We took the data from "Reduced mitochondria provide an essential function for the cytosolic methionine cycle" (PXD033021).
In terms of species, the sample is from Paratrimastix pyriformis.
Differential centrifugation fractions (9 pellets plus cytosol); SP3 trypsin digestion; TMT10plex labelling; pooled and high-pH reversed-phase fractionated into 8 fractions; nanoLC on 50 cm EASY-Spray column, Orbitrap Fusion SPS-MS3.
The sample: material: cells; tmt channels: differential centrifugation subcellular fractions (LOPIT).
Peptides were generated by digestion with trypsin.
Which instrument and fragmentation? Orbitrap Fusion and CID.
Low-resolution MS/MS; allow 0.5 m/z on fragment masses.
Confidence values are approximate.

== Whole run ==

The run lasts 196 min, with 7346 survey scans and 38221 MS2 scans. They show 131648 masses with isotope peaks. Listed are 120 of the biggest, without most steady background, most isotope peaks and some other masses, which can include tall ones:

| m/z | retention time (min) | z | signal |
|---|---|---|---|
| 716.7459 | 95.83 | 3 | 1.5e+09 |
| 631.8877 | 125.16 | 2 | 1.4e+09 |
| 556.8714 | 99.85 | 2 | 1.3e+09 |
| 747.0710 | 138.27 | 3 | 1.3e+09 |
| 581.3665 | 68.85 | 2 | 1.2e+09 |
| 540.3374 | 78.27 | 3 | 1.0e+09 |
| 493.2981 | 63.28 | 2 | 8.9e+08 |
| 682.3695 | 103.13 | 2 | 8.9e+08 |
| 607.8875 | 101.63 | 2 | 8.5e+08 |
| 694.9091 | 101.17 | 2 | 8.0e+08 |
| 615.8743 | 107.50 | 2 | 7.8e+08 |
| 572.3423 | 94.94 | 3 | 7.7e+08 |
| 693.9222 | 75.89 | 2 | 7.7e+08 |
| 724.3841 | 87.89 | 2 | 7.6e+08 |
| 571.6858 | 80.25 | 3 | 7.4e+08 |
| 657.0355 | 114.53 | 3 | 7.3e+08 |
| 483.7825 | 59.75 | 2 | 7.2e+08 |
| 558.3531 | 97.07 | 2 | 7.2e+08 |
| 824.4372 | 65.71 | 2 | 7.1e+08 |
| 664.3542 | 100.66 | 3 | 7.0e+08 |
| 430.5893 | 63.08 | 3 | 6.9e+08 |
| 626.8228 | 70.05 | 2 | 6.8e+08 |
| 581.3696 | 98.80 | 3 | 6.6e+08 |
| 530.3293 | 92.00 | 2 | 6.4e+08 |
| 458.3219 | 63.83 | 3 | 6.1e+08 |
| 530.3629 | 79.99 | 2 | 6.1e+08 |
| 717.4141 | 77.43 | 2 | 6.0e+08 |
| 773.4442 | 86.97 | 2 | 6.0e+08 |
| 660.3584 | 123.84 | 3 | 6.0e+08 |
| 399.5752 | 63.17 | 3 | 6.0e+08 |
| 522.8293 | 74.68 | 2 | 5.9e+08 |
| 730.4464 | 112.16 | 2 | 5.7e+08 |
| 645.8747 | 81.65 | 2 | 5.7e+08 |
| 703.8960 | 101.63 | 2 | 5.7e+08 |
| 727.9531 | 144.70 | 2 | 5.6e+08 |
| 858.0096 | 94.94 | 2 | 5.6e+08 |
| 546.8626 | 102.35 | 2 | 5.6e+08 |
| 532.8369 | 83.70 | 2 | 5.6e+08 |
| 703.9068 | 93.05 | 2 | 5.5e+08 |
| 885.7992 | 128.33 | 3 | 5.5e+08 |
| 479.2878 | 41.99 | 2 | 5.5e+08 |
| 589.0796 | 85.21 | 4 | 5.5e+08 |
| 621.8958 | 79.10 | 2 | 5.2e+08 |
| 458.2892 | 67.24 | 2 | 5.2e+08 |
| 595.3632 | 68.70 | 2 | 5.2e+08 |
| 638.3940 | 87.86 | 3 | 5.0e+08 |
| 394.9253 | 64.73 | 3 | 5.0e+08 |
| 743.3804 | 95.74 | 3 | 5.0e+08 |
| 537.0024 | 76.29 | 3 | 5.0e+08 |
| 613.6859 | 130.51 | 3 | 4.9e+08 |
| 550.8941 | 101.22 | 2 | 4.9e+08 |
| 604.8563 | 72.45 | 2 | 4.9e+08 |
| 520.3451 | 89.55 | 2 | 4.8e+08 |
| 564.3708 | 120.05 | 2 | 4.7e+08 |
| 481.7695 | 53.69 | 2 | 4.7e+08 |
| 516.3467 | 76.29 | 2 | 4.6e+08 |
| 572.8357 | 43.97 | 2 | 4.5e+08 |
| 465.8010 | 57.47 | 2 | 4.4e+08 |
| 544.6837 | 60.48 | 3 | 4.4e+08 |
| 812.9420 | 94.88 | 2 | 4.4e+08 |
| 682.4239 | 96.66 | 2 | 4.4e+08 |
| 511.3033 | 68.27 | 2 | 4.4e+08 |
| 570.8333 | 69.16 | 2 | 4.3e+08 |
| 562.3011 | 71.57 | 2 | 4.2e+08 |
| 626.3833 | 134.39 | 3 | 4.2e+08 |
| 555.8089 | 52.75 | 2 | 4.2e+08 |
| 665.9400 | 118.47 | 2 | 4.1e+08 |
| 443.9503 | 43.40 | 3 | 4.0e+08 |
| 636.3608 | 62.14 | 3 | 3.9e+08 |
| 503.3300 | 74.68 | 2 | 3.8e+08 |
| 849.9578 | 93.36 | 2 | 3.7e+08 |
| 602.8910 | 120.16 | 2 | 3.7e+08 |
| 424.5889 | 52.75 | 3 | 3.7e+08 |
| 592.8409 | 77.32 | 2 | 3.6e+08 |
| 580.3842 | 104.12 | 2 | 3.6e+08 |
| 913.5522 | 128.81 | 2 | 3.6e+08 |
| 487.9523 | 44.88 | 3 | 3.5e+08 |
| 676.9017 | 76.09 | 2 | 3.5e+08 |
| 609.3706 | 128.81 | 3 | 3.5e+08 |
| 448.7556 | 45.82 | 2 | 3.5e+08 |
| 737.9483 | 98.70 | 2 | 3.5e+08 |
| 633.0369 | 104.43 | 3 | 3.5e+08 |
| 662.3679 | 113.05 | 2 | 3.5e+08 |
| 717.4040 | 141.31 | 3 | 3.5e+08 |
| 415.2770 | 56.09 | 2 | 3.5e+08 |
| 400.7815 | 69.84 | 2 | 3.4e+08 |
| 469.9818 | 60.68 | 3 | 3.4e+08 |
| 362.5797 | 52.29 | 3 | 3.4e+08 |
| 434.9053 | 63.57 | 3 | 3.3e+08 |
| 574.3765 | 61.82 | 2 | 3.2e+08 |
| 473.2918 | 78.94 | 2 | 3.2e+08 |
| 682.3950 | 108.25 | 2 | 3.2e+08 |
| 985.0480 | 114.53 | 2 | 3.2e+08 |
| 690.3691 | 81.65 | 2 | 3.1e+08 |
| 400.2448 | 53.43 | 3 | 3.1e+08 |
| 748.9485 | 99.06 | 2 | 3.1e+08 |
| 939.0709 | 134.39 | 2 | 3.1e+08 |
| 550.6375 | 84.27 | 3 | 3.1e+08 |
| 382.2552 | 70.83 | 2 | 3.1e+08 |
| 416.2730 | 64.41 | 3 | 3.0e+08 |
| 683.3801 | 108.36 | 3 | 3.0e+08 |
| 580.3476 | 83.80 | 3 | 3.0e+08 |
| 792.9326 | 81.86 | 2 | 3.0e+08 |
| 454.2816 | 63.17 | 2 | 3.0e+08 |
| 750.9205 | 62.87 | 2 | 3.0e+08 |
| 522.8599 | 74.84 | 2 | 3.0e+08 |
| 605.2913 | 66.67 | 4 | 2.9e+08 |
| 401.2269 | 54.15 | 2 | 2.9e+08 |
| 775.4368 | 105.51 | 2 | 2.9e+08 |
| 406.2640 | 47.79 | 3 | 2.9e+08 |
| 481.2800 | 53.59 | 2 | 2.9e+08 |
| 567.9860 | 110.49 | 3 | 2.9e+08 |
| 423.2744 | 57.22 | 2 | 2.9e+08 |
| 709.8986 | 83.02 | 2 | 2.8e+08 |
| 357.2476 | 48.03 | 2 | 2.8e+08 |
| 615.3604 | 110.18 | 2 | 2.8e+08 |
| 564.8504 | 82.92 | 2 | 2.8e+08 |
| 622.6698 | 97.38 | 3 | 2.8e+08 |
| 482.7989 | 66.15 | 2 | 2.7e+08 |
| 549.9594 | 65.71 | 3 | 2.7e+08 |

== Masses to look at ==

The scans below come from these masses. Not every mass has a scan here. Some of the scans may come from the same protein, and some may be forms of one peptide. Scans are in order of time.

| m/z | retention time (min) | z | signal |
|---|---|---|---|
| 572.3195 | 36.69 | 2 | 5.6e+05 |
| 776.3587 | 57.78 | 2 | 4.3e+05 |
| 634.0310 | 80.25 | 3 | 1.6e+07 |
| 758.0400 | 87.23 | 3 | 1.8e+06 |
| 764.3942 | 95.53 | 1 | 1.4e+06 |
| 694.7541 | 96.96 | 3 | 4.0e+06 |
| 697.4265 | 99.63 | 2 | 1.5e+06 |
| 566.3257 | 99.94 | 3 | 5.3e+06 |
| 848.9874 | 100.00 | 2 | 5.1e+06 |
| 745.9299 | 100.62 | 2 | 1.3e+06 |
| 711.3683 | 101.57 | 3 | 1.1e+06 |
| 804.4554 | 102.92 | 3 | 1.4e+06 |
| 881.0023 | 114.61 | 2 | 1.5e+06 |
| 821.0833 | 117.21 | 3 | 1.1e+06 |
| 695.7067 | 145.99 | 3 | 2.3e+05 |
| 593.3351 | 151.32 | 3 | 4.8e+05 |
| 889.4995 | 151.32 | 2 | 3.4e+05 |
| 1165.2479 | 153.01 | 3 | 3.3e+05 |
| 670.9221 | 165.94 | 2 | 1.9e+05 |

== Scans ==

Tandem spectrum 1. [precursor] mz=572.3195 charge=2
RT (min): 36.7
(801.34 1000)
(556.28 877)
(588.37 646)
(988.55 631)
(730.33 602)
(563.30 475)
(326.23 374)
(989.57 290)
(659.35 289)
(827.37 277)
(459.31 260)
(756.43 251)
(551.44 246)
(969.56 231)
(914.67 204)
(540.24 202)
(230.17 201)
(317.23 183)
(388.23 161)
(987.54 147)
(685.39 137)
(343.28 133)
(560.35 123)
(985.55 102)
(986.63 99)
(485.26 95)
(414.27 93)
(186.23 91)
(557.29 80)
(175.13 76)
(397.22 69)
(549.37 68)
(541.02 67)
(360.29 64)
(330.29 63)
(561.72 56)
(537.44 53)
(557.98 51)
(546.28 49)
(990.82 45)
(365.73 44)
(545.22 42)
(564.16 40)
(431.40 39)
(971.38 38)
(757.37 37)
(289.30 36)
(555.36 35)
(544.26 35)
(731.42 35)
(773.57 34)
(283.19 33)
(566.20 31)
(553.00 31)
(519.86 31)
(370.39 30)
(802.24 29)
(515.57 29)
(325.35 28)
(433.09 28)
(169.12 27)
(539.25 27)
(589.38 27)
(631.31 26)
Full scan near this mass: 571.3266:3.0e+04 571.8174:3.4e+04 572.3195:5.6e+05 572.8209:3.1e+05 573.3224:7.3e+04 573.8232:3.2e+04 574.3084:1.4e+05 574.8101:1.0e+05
Best hit: (tmt)-SAAEAAAPAR
How sure: 99%
From: Uncharacterized protein (PAPYR_13268, A0ABQ8U415)
Fragment ions: b7 at 801.34 | y6 at 556.28 | b4 at 588.37 | b6 at 730.33 | precursor-18^2+ at 563.30 | y3-17 at 326.23 | b5 at 659.35 | y9 at 827.37 | b3 at 459.31 | y8 at 756.43 | b9 at 969.56 | b1 at 317.23 | b2 at 388.23 | y7 at 685.39 | y3 at 343.28 | a4 at 560.35 | y5 at 485.26 | y4 at 414.27 | y6 isotope at 557.29 | y1 at 175.13 | y4-17 at 397.22 | a2 at 360.29 | a3 at 431.40 | y8 isotope at 757.37 | a1 at 289.30 | b6 isotope at 731.42 | b7 isotope at 802.24 | y6-17 at 539.25 | b4 isotope at 589.38

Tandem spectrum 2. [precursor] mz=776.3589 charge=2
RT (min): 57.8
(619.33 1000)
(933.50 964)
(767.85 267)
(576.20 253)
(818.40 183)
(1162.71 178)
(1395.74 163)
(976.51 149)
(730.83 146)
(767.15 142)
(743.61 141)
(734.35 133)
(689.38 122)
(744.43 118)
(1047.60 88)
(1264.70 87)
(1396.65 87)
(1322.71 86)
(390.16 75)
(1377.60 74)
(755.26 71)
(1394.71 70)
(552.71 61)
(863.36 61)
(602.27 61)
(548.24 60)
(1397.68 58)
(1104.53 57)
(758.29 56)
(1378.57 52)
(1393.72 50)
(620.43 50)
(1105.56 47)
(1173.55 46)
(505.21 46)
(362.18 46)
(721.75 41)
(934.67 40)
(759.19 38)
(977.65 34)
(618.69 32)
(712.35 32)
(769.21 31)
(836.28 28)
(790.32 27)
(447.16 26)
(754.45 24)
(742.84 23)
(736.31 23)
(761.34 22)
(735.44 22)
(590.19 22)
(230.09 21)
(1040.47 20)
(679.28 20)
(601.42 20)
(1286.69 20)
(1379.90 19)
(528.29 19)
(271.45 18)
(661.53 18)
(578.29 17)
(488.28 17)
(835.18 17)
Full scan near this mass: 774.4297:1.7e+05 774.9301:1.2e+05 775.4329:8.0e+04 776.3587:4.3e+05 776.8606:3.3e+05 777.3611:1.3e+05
Best hit: (tmt)-C(cam)GEIEDNGC(cam)IR
How sure: 99%
From: Polymer-forming cytoskeletal family protein (PAPYR_5260, A0ABQ8UIC7)
Fragment ions: y5 at 619.33 | b6 at 933.50 | b3 at 576.20 | b5 at 818.40 | y10 at 1162.71 | y8 at 976.51 | precursor-18^2+ at 767.15 | y6 at 734.35 | b4 at 689.38 | b7 at 1047.60 | b9 at 1264.70 | b1 at 390.16 | b10 at 1377.60 | y7 at 863.36 | y5-17 at 602.27 | a3 at 548.24 | b8 at 1104.53 | b10 isotope at 1378.57 | y5 isotope at 620.43 | y4 at 505.21 | a1 at 362.18 | b6 isotope at 934.67 | y8 isotope at 977.65 | b2 at 447.16 | y6 isotope at 735.44 | y4-17 at 488.28

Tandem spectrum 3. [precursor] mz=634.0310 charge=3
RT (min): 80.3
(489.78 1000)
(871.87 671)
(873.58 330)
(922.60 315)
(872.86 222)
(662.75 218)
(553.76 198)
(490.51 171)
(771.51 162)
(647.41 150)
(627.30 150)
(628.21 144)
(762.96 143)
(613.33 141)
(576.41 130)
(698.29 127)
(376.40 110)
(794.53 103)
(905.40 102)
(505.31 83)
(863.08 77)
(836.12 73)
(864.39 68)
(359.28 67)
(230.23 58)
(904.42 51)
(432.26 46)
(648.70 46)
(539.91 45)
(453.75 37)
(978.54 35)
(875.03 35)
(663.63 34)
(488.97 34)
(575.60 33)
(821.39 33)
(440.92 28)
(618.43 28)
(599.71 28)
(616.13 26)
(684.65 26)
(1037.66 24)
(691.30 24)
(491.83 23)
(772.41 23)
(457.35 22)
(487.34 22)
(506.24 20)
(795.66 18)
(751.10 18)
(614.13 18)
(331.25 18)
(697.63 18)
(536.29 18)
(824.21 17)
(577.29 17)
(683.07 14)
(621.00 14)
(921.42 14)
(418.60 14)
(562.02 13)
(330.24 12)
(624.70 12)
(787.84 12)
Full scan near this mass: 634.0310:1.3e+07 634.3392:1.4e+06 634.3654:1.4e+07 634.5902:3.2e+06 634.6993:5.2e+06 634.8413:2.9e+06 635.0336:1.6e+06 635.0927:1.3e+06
Best hit: (tmt)-EFK(tmt)DQFAAEK(tmt)
How sure: 99%
From: Chromo domain-containing protein (PAPYR_5043, A0ABQ8UIE8)
Fragment ions: b4^2+ at 489.78 | y6 at 922.60 | b7^2+ at 662.75 | b5^2+ at 553.76 | y9^2+ at 771.51 | y4 at 647.41 | b6^2+ at 627.30 | y3 at 576.41 | y8^2+ or b8^2+ at 698.29 | y1 at 376.40 | y5 at 794.53 | y2 at 505.31 | b4 at 978.54 | b6-18^2+ at 618.43 | y7 at 1037.66 | y2-18 at 487.34 | y5 isotope at 795.66 | y3 isotope at 577.29

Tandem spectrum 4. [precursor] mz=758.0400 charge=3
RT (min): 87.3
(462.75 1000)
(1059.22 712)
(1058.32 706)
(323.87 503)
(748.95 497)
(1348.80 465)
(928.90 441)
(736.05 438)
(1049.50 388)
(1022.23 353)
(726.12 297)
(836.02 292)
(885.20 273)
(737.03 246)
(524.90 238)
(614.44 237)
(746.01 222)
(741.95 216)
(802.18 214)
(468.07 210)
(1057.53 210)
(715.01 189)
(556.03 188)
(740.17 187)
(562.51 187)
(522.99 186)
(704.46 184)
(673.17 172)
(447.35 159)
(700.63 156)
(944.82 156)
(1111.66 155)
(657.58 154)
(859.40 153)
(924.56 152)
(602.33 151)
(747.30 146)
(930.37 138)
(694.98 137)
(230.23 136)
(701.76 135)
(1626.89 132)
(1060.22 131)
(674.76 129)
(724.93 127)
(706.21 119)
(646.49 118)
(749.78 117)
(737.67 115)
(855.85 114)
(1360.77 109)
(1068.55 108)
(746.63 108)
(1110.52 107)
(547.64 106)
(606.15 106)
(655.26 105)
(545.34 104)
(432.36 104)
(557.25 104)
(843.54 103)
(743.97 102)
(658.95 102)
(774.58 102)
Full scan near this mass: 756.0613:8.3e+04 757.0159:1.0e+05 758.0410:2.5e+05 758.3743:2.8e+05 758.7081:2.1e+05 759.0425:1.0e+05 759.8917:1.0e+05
Best hit: (tmt)-WGEAEGVSMGDYDNK(tmt)R
How sure: 99%
From: Polymer-forming cytoskeletal family protein (PAPYR_5260, A0ABQ8UIC7)
Fragment ions: y5^2+ at 462.75 | y3^2+ at 323.87 | b11 at 1348.80 | y15^2+ at 928.90 | y11^2+ at 736.05 | b15^2+ at 1049.50 | y13^2+ at 836.02 | y8^2+ at 614.44 | b4 at 673.17 | b6 at 859.40 | y5 at 924.56 | b3 at 602.33 | b12-18^2+ at 747.30 | b13 at 1626.89 | b11^2+ at 674.76 | y3 at 646.49 | b4-18 at 655.26

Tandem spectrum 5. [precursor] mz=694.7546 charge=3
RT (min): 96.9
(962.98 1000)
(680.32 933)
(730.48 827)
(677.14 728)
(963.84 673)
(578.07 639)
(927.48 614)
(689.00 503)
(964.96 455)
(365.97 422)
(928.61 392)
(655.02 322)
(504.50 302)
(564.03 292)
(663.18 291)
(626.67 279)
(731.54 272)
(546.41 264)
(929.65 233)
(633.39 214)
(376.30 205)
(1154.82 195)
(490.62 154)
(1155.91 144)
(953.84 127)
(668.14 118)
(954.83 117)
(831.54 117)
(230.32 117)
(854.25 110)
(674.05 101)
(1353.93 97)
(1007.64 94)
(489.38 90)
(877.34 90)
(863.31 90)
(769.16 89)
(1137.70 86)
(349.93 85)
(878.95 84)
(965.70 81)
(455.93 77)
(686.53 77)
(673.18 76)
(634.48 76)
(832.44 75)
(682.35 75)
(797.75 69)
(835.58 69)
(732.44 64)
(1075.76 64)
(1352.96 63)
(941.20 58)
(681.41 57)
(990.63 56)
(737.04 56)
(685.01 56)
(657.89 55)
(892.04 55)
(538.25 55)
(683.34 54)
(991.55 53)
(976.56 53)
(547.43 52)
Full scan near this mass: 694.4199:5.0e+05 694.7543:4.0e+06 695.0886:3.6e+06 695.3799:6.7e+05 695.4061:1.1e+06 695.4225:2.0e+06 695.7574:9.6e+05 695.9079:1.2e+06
Best hit: (tmt)-PSQRPVLFPTPSGLK(tmt)
How sure: 99%
From: protein disulfide-isomerase (PAPYR_2003, A0ABQ8UVN5)
Fragment ions: y5 at 730.48 | b10^2+ at 677.14 | b8^2+ at 578.07 | precursor-18^3+ at 689.00 | y5^2+ at 365.97 | b7^2+ at 504.50 | b9^2+ at 626.67 | y5 isotope at 731.54 | y3 at 546.41 | y4 at 633.39 | y1 at 376.30 | b8 at 1154.82 | b8 isotope at 1155.91 | b10-18^2+ at 668.14 | y6 at 831.54 | b14^2+ at 854.25 | b7 at 1007.64 | y2 at 489.38 | b12^2+ at 769.16 | b8-17 at 1137.70 | b4^2+ at 349.93 | y14^2+ at 878.95 | y7-18^2+ at 455.93 | y4 isotope at 634.48 | y6 isotope at 832.44 | b13^2+ at 797.75 | y8 at 1075.76 | b10 at 1352.96 | b7-17 at 990.63 | y8^2+ at 538.25 | y3 isotope at 547.43

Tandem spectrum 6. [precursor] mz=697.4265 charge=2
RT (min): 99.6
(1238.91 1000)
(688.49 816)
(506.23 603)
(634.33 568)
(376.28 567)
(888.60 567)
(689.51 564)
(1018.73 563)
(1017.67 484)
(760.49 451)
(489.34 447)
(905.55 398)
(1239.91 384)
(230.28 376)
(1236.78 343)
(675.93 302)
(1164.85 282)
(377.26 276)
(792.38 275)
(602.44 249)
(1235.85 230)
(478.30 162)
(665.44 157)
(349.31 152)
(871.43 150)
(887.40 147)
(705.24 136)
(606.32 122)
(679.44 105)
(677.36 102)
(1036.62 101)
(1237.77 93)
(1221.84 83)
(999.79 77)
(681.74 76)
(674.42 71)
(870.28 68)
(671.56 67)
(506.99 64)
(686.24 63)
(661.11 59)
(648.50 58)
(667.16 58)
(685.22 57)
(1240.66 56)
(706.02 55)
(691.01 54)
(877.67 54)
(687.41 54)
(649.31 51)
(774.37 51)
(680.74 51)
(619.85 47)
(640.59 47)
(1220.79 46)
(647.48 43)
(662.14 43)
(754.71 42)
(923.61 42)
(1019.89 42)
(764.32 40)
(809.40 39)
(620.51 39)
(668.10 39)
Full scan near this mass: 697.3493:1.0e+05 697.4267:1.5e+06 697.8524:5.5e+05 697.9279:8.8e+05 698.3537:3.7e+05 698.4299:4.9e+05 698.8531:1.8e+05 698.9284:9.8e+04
Best hit: (tmt)-FEQASLLK(tmt)
How sure: 99%
From: DNA sliding clamp PCNA (PAPYR_299, A0ABQ8UY56)
Fragment ions: precursor-18^2+ at 688.49 | b2 at 506.23 | b3 at 634.33 | y1 at 376.28 | y6 at 888.60 | y4 at 689.51 | b7 at 1018.73 | y7 at 1017.67 | y5 at 760.49 | y2 at 489.34 | b6 at 905.55 | b1 at 377.26 | b5 at 792.38 | y3 at 602.44 | a2 at 478.30 | a1 at 349.31 | b6-18 at 887.40 | b4 at 705.24 | a3 at 606.32 | a4 at 677.36 | y4-18 at 671.56 | b5-18 at 774.37 | b7 isotope at 1019.89 | a5 at 764.32

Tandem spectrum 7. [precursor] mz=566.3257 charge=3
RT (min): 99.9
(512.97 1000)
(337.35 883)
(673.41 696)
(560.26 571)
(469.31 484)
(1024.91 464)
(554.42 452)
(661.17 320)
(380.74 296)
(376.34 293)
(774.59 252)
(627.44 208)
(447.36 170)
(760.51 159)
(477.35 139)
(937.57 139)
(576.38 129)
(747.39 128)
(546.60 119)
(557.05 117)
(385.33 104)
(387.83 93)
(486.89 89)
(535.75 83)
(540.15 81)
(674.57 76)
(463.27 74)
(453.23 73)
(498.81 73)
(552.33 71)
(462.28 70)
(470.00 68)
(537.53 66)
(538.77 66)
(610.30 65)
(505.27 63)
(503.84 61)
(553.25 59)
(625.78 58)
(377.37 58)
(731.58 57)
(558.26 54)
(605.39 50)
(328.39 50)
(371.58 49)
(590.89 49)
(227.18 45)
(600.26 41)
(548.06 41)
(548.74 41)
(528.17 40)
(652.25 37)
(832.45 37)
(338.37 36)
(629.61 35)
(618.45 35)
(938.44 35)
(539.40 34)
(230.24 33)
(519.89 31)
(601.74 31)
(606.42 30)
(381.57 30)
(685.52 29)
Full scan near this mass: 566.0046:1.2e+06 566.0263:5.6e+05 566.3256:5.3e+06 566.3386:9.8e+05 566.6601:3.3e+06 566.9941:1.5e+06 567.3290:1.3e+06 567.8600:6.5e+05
Best hit: (tmt)-GAAVVFYSPEAK(tmt)
How sure: 99%
From: protein disulfide-isomerase (PAPYR_2003, A0ABQ8UVN5)
Fragment ions: b8^2+ at 512.97 | y4^2+ at 337.35 | y4 at 673.41 | precursor-18^3+ at 560.26 | b7^2+ at 469.31 | b11^2+ at 661.17 | y5^2+ at 380.74 | y1 at 376.34 | b6 at 774.59 | b5 at 627.44 | y2 at 447.36 | y5 at 760.51 | b7 at 937.57 | y3 at 576.38 | b6^2+ at 387.83 | y7^2+ at 535.75 | y4 isotope at 674.57 | y6^2+ at 462.28 | b8-18^2+ at 503.84 | y1 isotope at 377.37 | b7 isotope at 938.44

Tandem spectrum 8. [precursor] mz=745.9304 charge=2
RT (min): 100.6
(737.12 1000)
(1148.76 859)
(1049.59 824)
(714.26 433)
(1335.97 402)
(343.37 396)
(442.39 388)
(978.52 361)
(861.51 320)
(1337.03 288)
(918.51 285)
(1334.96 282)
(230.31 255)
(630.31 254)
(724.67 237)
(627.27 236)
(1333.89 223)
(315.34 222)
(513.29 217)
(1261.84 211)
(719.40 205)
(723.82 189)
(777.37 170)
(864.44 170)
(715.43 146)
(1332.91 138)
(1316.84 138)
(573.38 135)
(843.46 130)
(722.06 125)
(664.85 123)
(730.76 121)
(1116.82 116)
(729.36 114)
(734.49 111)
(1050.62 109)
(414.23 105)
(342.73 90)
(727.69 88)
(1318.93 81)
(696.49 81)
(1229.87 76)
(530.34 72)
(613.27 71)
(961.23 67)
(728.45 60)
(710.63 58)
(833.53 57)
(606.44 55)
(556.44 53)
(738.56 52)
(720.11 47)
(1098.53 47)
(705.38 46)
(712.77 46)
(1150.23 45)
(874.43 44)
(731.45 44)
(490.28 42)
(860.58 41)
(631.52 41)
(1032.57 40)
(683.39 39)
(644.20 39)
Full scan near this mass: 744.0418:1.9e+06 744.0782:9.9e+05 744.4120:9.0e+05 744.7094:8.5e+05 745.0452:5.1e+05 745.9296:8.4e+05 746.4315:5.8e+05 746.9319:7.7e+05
Best hit: (tmt)-LVANSFGPTLSR
How sure: 99%
From: mRNA (guanine-N(7))-methyltransferase (PAPYR_2366, A0ABQ8US10)
Fragment ions: precursor-18^2+ at 737.12 | y11 at 1148.76 | y10 at 1049.59 | b5 at 714.26 | b1 at 343.37 | b2 at 442.39 | y9 at 978.52 | b6 at 861.51 | b7 at 918.51 | y6 at 630.31 | b4 at 627.27 | a1 at 315.34 | b3 at 513.29 | y7 at 777.37 | y8 at 864.44 | b5 isotope at 715.43 | b11 at 1316.84 | y5 at 573.38 | b6-18 at 843.46 | b9 at 1116.82 | y10 isotope at 1050.62 | a2 at 414.23 | b5-18 at 696.49 | b10 at 1229.87 | y6-17 at 613.27 | a6 at 833.53 | y5-17 at 556.44 | b9-18 at 1098.53 | y10-17 at 1032.57

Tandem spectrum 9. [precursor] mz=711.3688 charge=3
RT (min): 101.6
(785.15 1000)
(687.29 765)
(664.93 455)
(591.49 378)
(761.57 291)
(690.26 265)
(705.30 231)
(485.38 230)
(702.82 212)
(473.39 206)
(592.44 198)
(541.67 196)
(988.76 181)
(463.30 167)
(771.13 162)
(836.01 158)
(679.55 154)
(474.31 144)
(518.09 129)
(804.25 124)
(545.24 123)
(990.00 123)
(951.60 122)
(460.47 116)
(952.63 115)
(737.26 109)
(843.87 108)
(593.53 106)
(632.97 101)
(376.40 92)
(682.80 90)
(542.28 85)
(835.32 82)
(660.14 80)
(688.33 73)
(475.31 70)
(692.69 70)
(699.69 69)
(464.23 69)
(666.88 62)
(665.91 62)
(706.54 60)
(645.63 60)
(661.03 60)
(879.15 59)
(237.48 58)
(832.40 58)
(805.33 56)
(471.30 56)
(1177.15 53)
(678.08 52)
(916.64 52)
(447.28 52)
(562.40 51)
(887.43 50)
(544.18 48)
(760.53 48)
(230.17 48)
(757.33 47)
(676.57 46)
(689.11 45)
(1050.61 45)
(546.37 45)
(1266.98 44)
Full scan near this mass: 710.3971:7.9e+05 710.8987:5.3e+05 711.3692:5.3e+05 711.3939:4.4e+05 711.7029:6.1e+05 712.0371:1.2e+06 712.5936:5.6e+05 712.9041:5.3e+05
Best hit: (tmt)-AEDDGDHLVM(ox)VIESK(tmt)
How sure: 99%
From: DNA sliding clamp PCNA (PAPYR_299, A0ABQ8UY56)
Fragment ions: y4-18 at 687.29 | b10^2+ at 664.93 | b9^2+ at 591.49 | y4 or b11-18^2+ at 705.30 | b7^2+ at 485.38 | b8^2+ at 541.67 | y2 at 463.30 | b12^2+ at 771.13 | y5 or a6 at 804.25 | b3 at 545.24 | y6 at 951.60 | y11^2+ at 737.26 | y1 at 376.40 | b13^2+ at 835.32 | b4 at 660.14 | y2 isotope at 464.23 | b14^2+ at 879.15 | b6 at 832.40 | y14^2+ at 916.64 | y7 at 1050.61 | b3 isotope at 546.37

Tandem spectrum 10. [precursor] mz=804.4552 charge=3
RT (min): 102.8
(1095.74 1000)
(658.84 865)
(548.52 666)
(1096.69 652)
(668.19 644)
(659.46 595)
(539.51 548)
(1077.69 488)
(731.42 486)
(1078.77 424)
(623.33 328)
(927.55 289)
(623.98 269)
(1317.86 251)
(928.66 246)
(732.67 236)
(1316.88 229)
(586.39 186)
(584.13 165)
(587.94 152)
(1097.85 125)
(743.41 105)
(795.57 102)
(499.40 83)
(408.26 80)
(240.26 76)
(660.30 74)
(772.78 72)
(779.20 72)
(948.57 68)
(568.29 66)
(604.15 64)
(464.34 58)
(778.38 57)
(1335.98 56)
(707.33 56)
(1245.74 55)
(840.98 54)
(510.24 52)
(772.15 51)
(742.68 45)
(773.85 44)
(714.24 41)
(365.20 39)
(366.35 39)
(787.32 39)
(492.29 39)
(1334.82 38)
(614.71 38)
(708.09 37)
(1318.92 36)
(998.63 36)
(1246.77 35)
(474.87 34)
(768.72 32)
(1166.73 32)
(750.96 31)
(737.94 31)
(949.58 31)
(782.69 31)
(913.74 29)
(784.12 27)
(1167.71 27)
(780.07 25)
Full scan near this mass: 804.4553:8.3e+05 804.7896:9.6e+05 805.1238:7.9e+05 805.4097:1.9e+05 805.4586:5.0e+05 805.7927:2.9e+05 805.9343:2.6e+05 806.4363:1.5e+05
Best hit: (tmt)-AVVSPPPAEPAAPAPVPGSTTLR
How sure: 90%
From: S-adenosylmethionine-dependent methyltransferase (PAPYR_994, A0ABQ8UTB0)
Fragment ions: y11 at 1095.74 | b12^2+ at 658.84 | y11^2+ at 548.52 | y11 isotope at 1096.69 | y14^2+ at 668.19 | b9^2+ or y11-18^2+ at 539.51 | b9 at 1077.69 | y7 at 731.42 | b9 isotope at 1078.77 | b11^2+ at 623.33 | y9 at 927.55 | y14-17 at 1317.86 | y15^2+ at 732.67 | b12 at 1316.88 | b4 at 586.39 | y12^2+ at 584.13 | b10^2+ at 587.94 | b14^2+ at 743.41 | b3 at 499.40 | b8 at 948.57 | y9^2+ at 464.34 | b11 at 1245.74 | b16^2+ at 840.98 | y14 at 1334.82 | y14-17 isotope at 1318.92 | y10 at 998.63 | b11 isotope at 1246.77 | y12 at 1166.73 | b8 isotope at 949.58 | y19^2+ at 913.74 | y12 isotope at 1167.71

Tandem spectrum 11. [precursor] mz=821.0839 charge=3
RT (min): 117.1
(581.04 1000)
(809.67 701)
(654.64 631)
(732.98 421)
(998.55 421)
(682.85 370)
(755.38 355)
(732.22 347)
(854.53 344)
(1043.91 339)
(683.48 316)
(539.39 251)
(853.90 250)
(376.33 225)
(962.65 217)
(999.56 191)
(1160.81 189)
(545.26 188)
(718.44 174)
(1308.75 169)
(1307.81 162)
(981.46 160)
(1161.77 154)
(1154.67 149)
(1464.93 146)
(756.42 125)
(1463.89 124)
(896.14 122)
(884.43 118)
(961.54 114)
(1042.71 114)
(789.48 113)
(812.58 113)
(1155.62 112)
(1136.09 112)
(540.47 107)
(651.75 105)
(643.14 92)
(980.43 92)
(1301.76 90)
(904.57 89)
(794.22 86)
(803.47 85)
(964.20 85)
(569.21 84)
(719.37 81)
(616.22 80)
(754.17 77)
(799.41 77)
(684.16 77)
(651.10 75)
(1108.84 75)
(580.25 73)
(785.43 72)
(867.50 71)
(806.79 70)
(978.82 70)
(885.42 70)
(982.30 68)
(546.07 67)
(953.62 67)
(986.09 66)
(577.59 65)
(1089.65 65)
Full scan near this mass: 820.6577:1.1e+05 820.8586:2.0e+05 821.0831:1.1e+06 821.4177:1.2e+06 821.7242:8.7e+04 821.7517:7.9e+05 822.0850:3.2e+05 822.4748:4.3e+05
Best hit: (tmt)-M(ox)LDIDQQAFGVNETDYK(tmt)
How sure: 99%
From: DNA sliding clamp PCNA (PAPYR_299, A0ABQ8UY56)
Fragment ions: b8^2+ at 581.04 | b9^2+ at 654.64 | y6 at 998.55 | b10^2+ at 682.85 | y4 at 755.38 | b11^2+ at 732.22 | b16^2+ at 1043.91 | y2 at 539.39 | b13^2+ at 853.90 | y1 at 376.33 | y6 isotope at 999.56 | b4 at 718.44 | b9 at 1307.81 | y6-17 at 981.46 | y8 at 1154.67 | y4 isotope at 756.42 | b11 at 1463.89 | y5 at 884.43 | b6 at 961.54 | b12^2+ at 789.48 | y8 isotope at 1155.62 | y2 isotope at 540.47 | y9^2+ at 651.75 | y9 at 1301.76 | b14^2+ at 904.57 | b4 isotope at 719.37 | y5-17 at 867.50 | y5 isotope at 885.42 | y6-17 isotope at 982.30 | b7 at 1089.65

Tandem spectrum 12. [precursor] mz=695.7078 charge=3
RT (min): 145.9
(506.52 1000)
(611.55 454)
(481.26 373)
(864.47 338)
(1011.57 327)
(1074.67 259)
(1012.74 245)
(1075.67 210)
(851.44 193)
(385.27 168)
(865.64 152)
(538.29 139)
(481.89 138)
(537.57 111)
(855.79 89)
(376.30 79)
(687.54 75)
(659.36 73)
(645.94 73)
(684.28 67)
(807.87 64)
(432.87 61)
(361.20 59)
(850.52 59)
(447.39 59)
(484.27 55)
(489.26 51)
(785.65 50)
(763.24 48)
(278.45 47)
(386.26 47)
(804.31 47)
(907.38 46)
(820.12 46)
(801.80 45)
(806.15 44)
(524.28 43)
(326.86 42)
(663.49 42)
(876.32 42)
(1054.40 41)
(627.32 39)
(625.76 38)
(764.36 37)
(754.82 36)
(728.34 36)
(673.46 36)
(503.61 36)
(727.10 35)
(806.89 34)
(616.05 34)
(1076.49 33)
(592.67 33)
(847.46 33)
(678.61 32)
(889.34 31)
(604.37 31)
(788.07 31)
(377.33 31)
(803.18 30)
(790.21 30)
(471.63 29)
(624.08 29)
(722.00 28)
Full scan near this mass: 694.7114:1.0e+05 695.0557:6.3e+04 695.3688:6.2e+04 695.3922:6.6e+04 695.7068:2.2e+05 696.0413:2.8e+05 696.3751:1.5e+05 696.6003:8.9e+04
Best hit: (tmt)-MPPPPDPLPEDWVPLR
How sure: 90%
From: S-adenosylmethionine-dependent methyltransferase (PAPYR_994, A0ABQ8UTB0)
Fragment ions: y8^2+ at 506.52 | y10^2+ at 611.55 | b7^2+ at 481.26 | b6 at 864.47 | y8 at 1011.57 | b8 at 1074.67 | y8 isotope at 1012.74 | b8 isotope at 1075.67 | y3 at 385.27 | b6 isotope at 865.64 | b8^2+ or b3-17 at 538.29 | b1 at 361.20 | y4 at 484.27 | y3 isotope at 386.26

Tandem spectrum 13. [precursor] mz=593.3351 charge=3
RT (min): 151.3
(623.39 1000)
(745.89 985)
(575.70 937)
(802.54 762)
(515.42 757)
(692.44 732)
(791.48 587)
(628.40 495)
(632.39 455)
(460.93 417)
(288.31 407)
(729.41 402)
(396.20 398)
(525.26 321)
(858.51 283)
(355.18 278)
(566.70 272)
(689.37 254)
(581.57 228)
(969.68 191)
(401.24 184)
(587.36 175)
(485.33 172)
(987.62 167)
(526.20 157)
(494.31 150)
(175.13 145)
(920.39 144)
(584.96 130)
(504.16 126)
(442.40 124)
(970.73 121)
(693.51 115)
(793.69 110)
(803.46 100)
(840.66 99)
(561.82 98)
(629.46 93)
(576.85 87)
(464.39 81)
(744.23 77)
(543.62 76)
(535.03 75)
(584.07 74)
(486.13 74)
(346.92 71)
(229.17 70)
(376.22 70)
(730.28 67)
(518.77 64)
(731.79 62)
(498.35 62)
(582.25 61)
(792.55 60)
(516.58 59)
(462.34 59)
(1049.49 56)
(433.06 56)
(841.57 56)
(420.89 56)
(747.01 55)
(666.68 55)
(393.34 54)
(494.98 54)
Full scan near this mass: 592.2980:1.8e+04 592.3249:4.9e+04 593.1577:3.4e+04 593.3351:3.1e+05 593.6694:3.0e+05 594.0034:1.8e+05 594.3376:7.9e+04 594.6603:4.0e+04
Best hit: (tmt)-YAEVVEETLNIIR
How sure: 99%
From: Uncharacterized protein (PAPYR_3673, A0ABQ8UM74)
Fragment ions: b9-18^2+ at 623.39 | b11^2+ at 745.89 | b8^2+ at 575.70 | b12^2+ at 802.54 | y4 at 515.42 | b4 at 692.44 | b5 at 791.48 | y5 at 628.40 | b9^2+ at 632.39 | b6^2+ at 460.93 | y2 at 288.31 | y6 at 729.41 | b7^2+ at 525.26 | y7 at 858.51 | b10^2+ at 689.37 | y3 at 401.24 | precursor-18^3+ at 587.36 | y8-18^2+ at 485.33 | y8 at 987.62 | y8^2+ at 494.31 | y1 at 175.13 | b6 at 920.39 | b12-18^2+ at 793.69 | y5 isotope at 629.46 | b2 at 464.39 | y9-18^2+ at 535.03 | y6 isotope at 730.28 | y4-17 at 498.35 | b5 isotope at 792.55 | y4 isotope at 516.58 | b7 at 1049.49 | y7-18^2+ at 420.89 | b1 at 393.34

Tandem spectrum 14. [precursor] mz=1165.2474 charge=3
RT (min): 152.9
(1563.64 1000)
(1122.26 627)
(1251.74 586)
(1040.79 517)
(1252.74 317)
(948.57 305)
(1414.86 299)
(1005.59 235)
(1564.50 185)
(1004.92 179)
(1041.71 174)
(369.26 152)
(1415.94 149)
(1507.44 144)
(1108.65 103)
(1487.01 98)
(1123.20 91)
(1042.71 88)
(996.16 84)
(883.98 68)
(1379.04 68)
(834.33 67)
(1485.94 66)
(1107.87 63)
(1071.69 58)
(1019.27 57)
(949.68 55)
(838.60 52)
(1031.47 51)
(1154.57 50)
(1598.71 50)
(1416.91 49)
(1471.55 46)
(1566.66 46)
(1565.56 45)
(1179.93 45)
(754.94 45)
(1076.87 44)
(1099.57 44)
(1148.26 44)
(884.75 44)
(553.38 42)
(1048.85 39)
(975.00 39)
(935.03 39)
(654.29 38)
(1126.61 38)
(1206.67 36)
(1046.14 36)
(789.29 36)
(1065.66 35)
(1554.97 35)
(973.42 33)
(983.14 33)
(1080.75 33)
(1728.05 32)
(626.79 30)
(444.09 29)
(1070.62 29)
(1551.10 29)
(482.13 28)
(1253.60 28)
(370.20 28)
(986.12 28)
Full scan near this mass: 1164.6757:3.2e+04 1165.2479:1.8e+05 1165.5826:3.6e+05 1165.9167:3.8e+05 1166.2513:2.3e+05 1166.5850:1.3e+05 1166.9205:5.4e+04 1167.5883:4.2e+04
Best hit: unassigned

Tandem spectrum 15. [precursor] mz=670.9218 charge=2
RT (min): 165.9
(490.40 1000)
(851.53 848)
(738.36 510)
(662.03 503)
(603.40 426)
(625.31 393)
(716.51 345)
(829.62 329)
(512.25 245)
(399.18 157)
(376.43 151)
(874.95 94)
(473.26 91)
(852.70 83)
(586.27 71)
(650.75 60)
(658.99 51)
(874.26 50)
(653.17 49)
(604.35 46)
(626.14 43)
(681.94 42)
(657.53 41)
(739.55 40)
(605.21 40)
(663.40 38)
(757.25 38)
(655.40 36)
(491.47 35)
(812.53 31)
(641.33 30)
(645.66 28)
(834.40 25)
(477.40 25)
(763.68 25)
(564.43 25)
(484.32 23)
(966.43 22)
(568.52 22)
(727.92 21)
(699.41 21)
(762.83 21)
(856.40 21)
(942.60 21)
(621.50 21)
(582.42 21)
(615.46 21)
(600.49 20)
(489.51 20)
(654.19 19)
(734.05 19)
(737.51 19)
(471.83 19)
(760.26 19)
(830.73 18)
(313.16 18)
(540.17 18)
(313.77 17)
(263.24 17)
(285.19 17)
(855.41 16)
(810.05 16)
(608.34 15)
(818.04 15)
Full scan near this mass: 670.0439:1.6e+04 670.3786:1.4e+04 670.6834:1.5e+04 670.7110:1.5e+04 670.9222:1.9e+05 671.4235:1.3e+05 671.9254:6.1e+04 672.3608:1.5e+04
Best hit: (tmt)-FLNLFTK(tmt)
How sure: 75%
From: DNA sliding clamp PCNA (PAPYR_299, A0ABQ8UY56), if the peptide is right
Fragment ions: b2 at 490.40 | y5 at 851.53 | precursor-18^2+ at 662.03 | y1 at 376.43 | b2-17 at 473.26 | y5 isotope at 852.70 | b3-18 at 586.27 | b2 isotope at 491.47 | y2 at 477.40 | b4-18 at 699.41

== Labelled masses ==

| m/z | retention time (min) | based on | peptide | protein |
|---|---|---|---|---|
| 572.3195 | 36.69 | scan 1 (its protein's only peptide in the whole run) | (tmt)-SAAEAAAPAR | Uncharacterized protein (A0ABQ8U415) (rests on one peptide) |
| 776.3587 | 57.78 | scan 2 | (tmt)-C(cam)GEIEDNGC(cam)IR | Polymer-forming cytoskeletal family protein (A0ABQ8UIC7) |
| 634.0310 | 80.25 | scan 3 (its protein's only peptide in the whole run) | (tmt)-EFK(tmt)DQFAAEK(tmt) | Chromo domain-containing protein (A0ABQ8UIE8) (rests on one peptide) |
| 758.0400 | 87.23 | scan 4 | (tmt)-WGEAEGVSMGDYDNK(tmt)R | Polymer-forming cytoskeletal family protein (A0ABQ8UIC7) |
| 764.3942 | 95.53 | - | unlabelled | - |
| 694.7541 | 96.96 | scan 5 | (tmt)-PSQRPVLFPTPSGLK(tmt) | protein disulfide-isomerase (A0ABQ8UVN5) |
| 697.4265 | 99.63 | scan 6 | (tmt)-FEQASLLK(tmt) | DNA sliding clamp PCNA (A0ABQ8UY56) |
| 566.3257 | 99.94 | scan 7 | (tmt)-GAAVVFYSPEAK(tmt) | protein disulfide-isomerase (A0ABQ8UVN5) |
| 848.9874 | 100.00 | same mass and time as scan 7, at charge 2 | (tmt)-GAAVVFYSPEAK(tmt) | protein disulfide-isomerase (A0ABQ8UVN5) |
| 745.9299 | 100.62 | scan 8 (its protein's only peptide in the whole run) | (tmt)-LVANSFGPTLSR | mRNA (guanine-N(7))-methyltransferase (A0ABQ8US10) (rests on one peptide) |
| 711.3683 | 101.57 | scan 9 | (tmt)-AEDDGDHLVM(ox)VIESK(tmt) | DNA sliding clamp PCNA (A0ABQ8UY56) |
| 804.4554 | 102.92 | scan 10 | (tmt)-AVVSPPPAEPAAPAPVPGSTTLR | S-adenosylmethionine-dependent methyltransferase (A0ABQ8UTB0) |
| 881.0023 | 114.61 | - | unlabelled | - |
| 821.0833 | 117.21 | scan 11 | (tmt)-M(ox)LDIDQQAFGVNETDYK(tmt) | DNA sliding clamp PCNA (A0ABQ8UY56) |
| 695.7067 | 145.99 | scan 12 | (tmt)-MPPPPDPLPEDWVPLR | S-adenosylmethionine-dependent methyltransferase (A0ABQ8UTB0) |
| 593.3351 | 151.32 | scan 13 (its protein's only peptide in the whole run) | (tmt)-YAEVVEETLNIIR | Uncharacterized protein (A0ABQ8UM74) (rests on one peptide) |
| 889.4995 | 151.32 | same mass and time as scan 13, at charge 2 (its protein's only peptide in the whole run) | (tmt)-YAEVVEETLNIIR | Uncharacterized protein (A0ABQ8UM74) (rests on one peptide) |
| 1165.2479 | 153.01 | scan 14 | unlabelled | - |
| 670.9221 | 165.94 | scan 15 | (tmt)-FLNLFTK(tmt) (uncertain) | DNA sliding clamp PCNA (A0ABQ8UY56), if the peptide is right |

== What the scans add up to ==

- Scans 2 and 4: 2 peptides of Polymer-forming cytoskeletal family protein (PAPYR_5260, A0ABQ8UIC7). These scans cover residues 76-86 and 92-107 of its 122 residues.
- Scans 5 and 7: 2 peptides of protein disulfide-isomerase (PAPYR_2003, A0ABQ8UVN5). These scans cover residues 172-183 and 195-209 of its 505 residues.
- Scans 6, 9 and 11: 3 peptides of DNA sliding clamp PCNA (PAPYR_299, A0ABQ8UY56). These scans cover residues 6-13, 92-106 and 118-134 of its 280 residues. Scan 15 may belong here too.
- Scans 10 and 12: 2 peptides of S-adenosylmethionine-dependent methyltransferase (PAPYR_994, A0ABQ8UTB0). These scans cover residues 405-427 and 527-542 of its 1026 residues.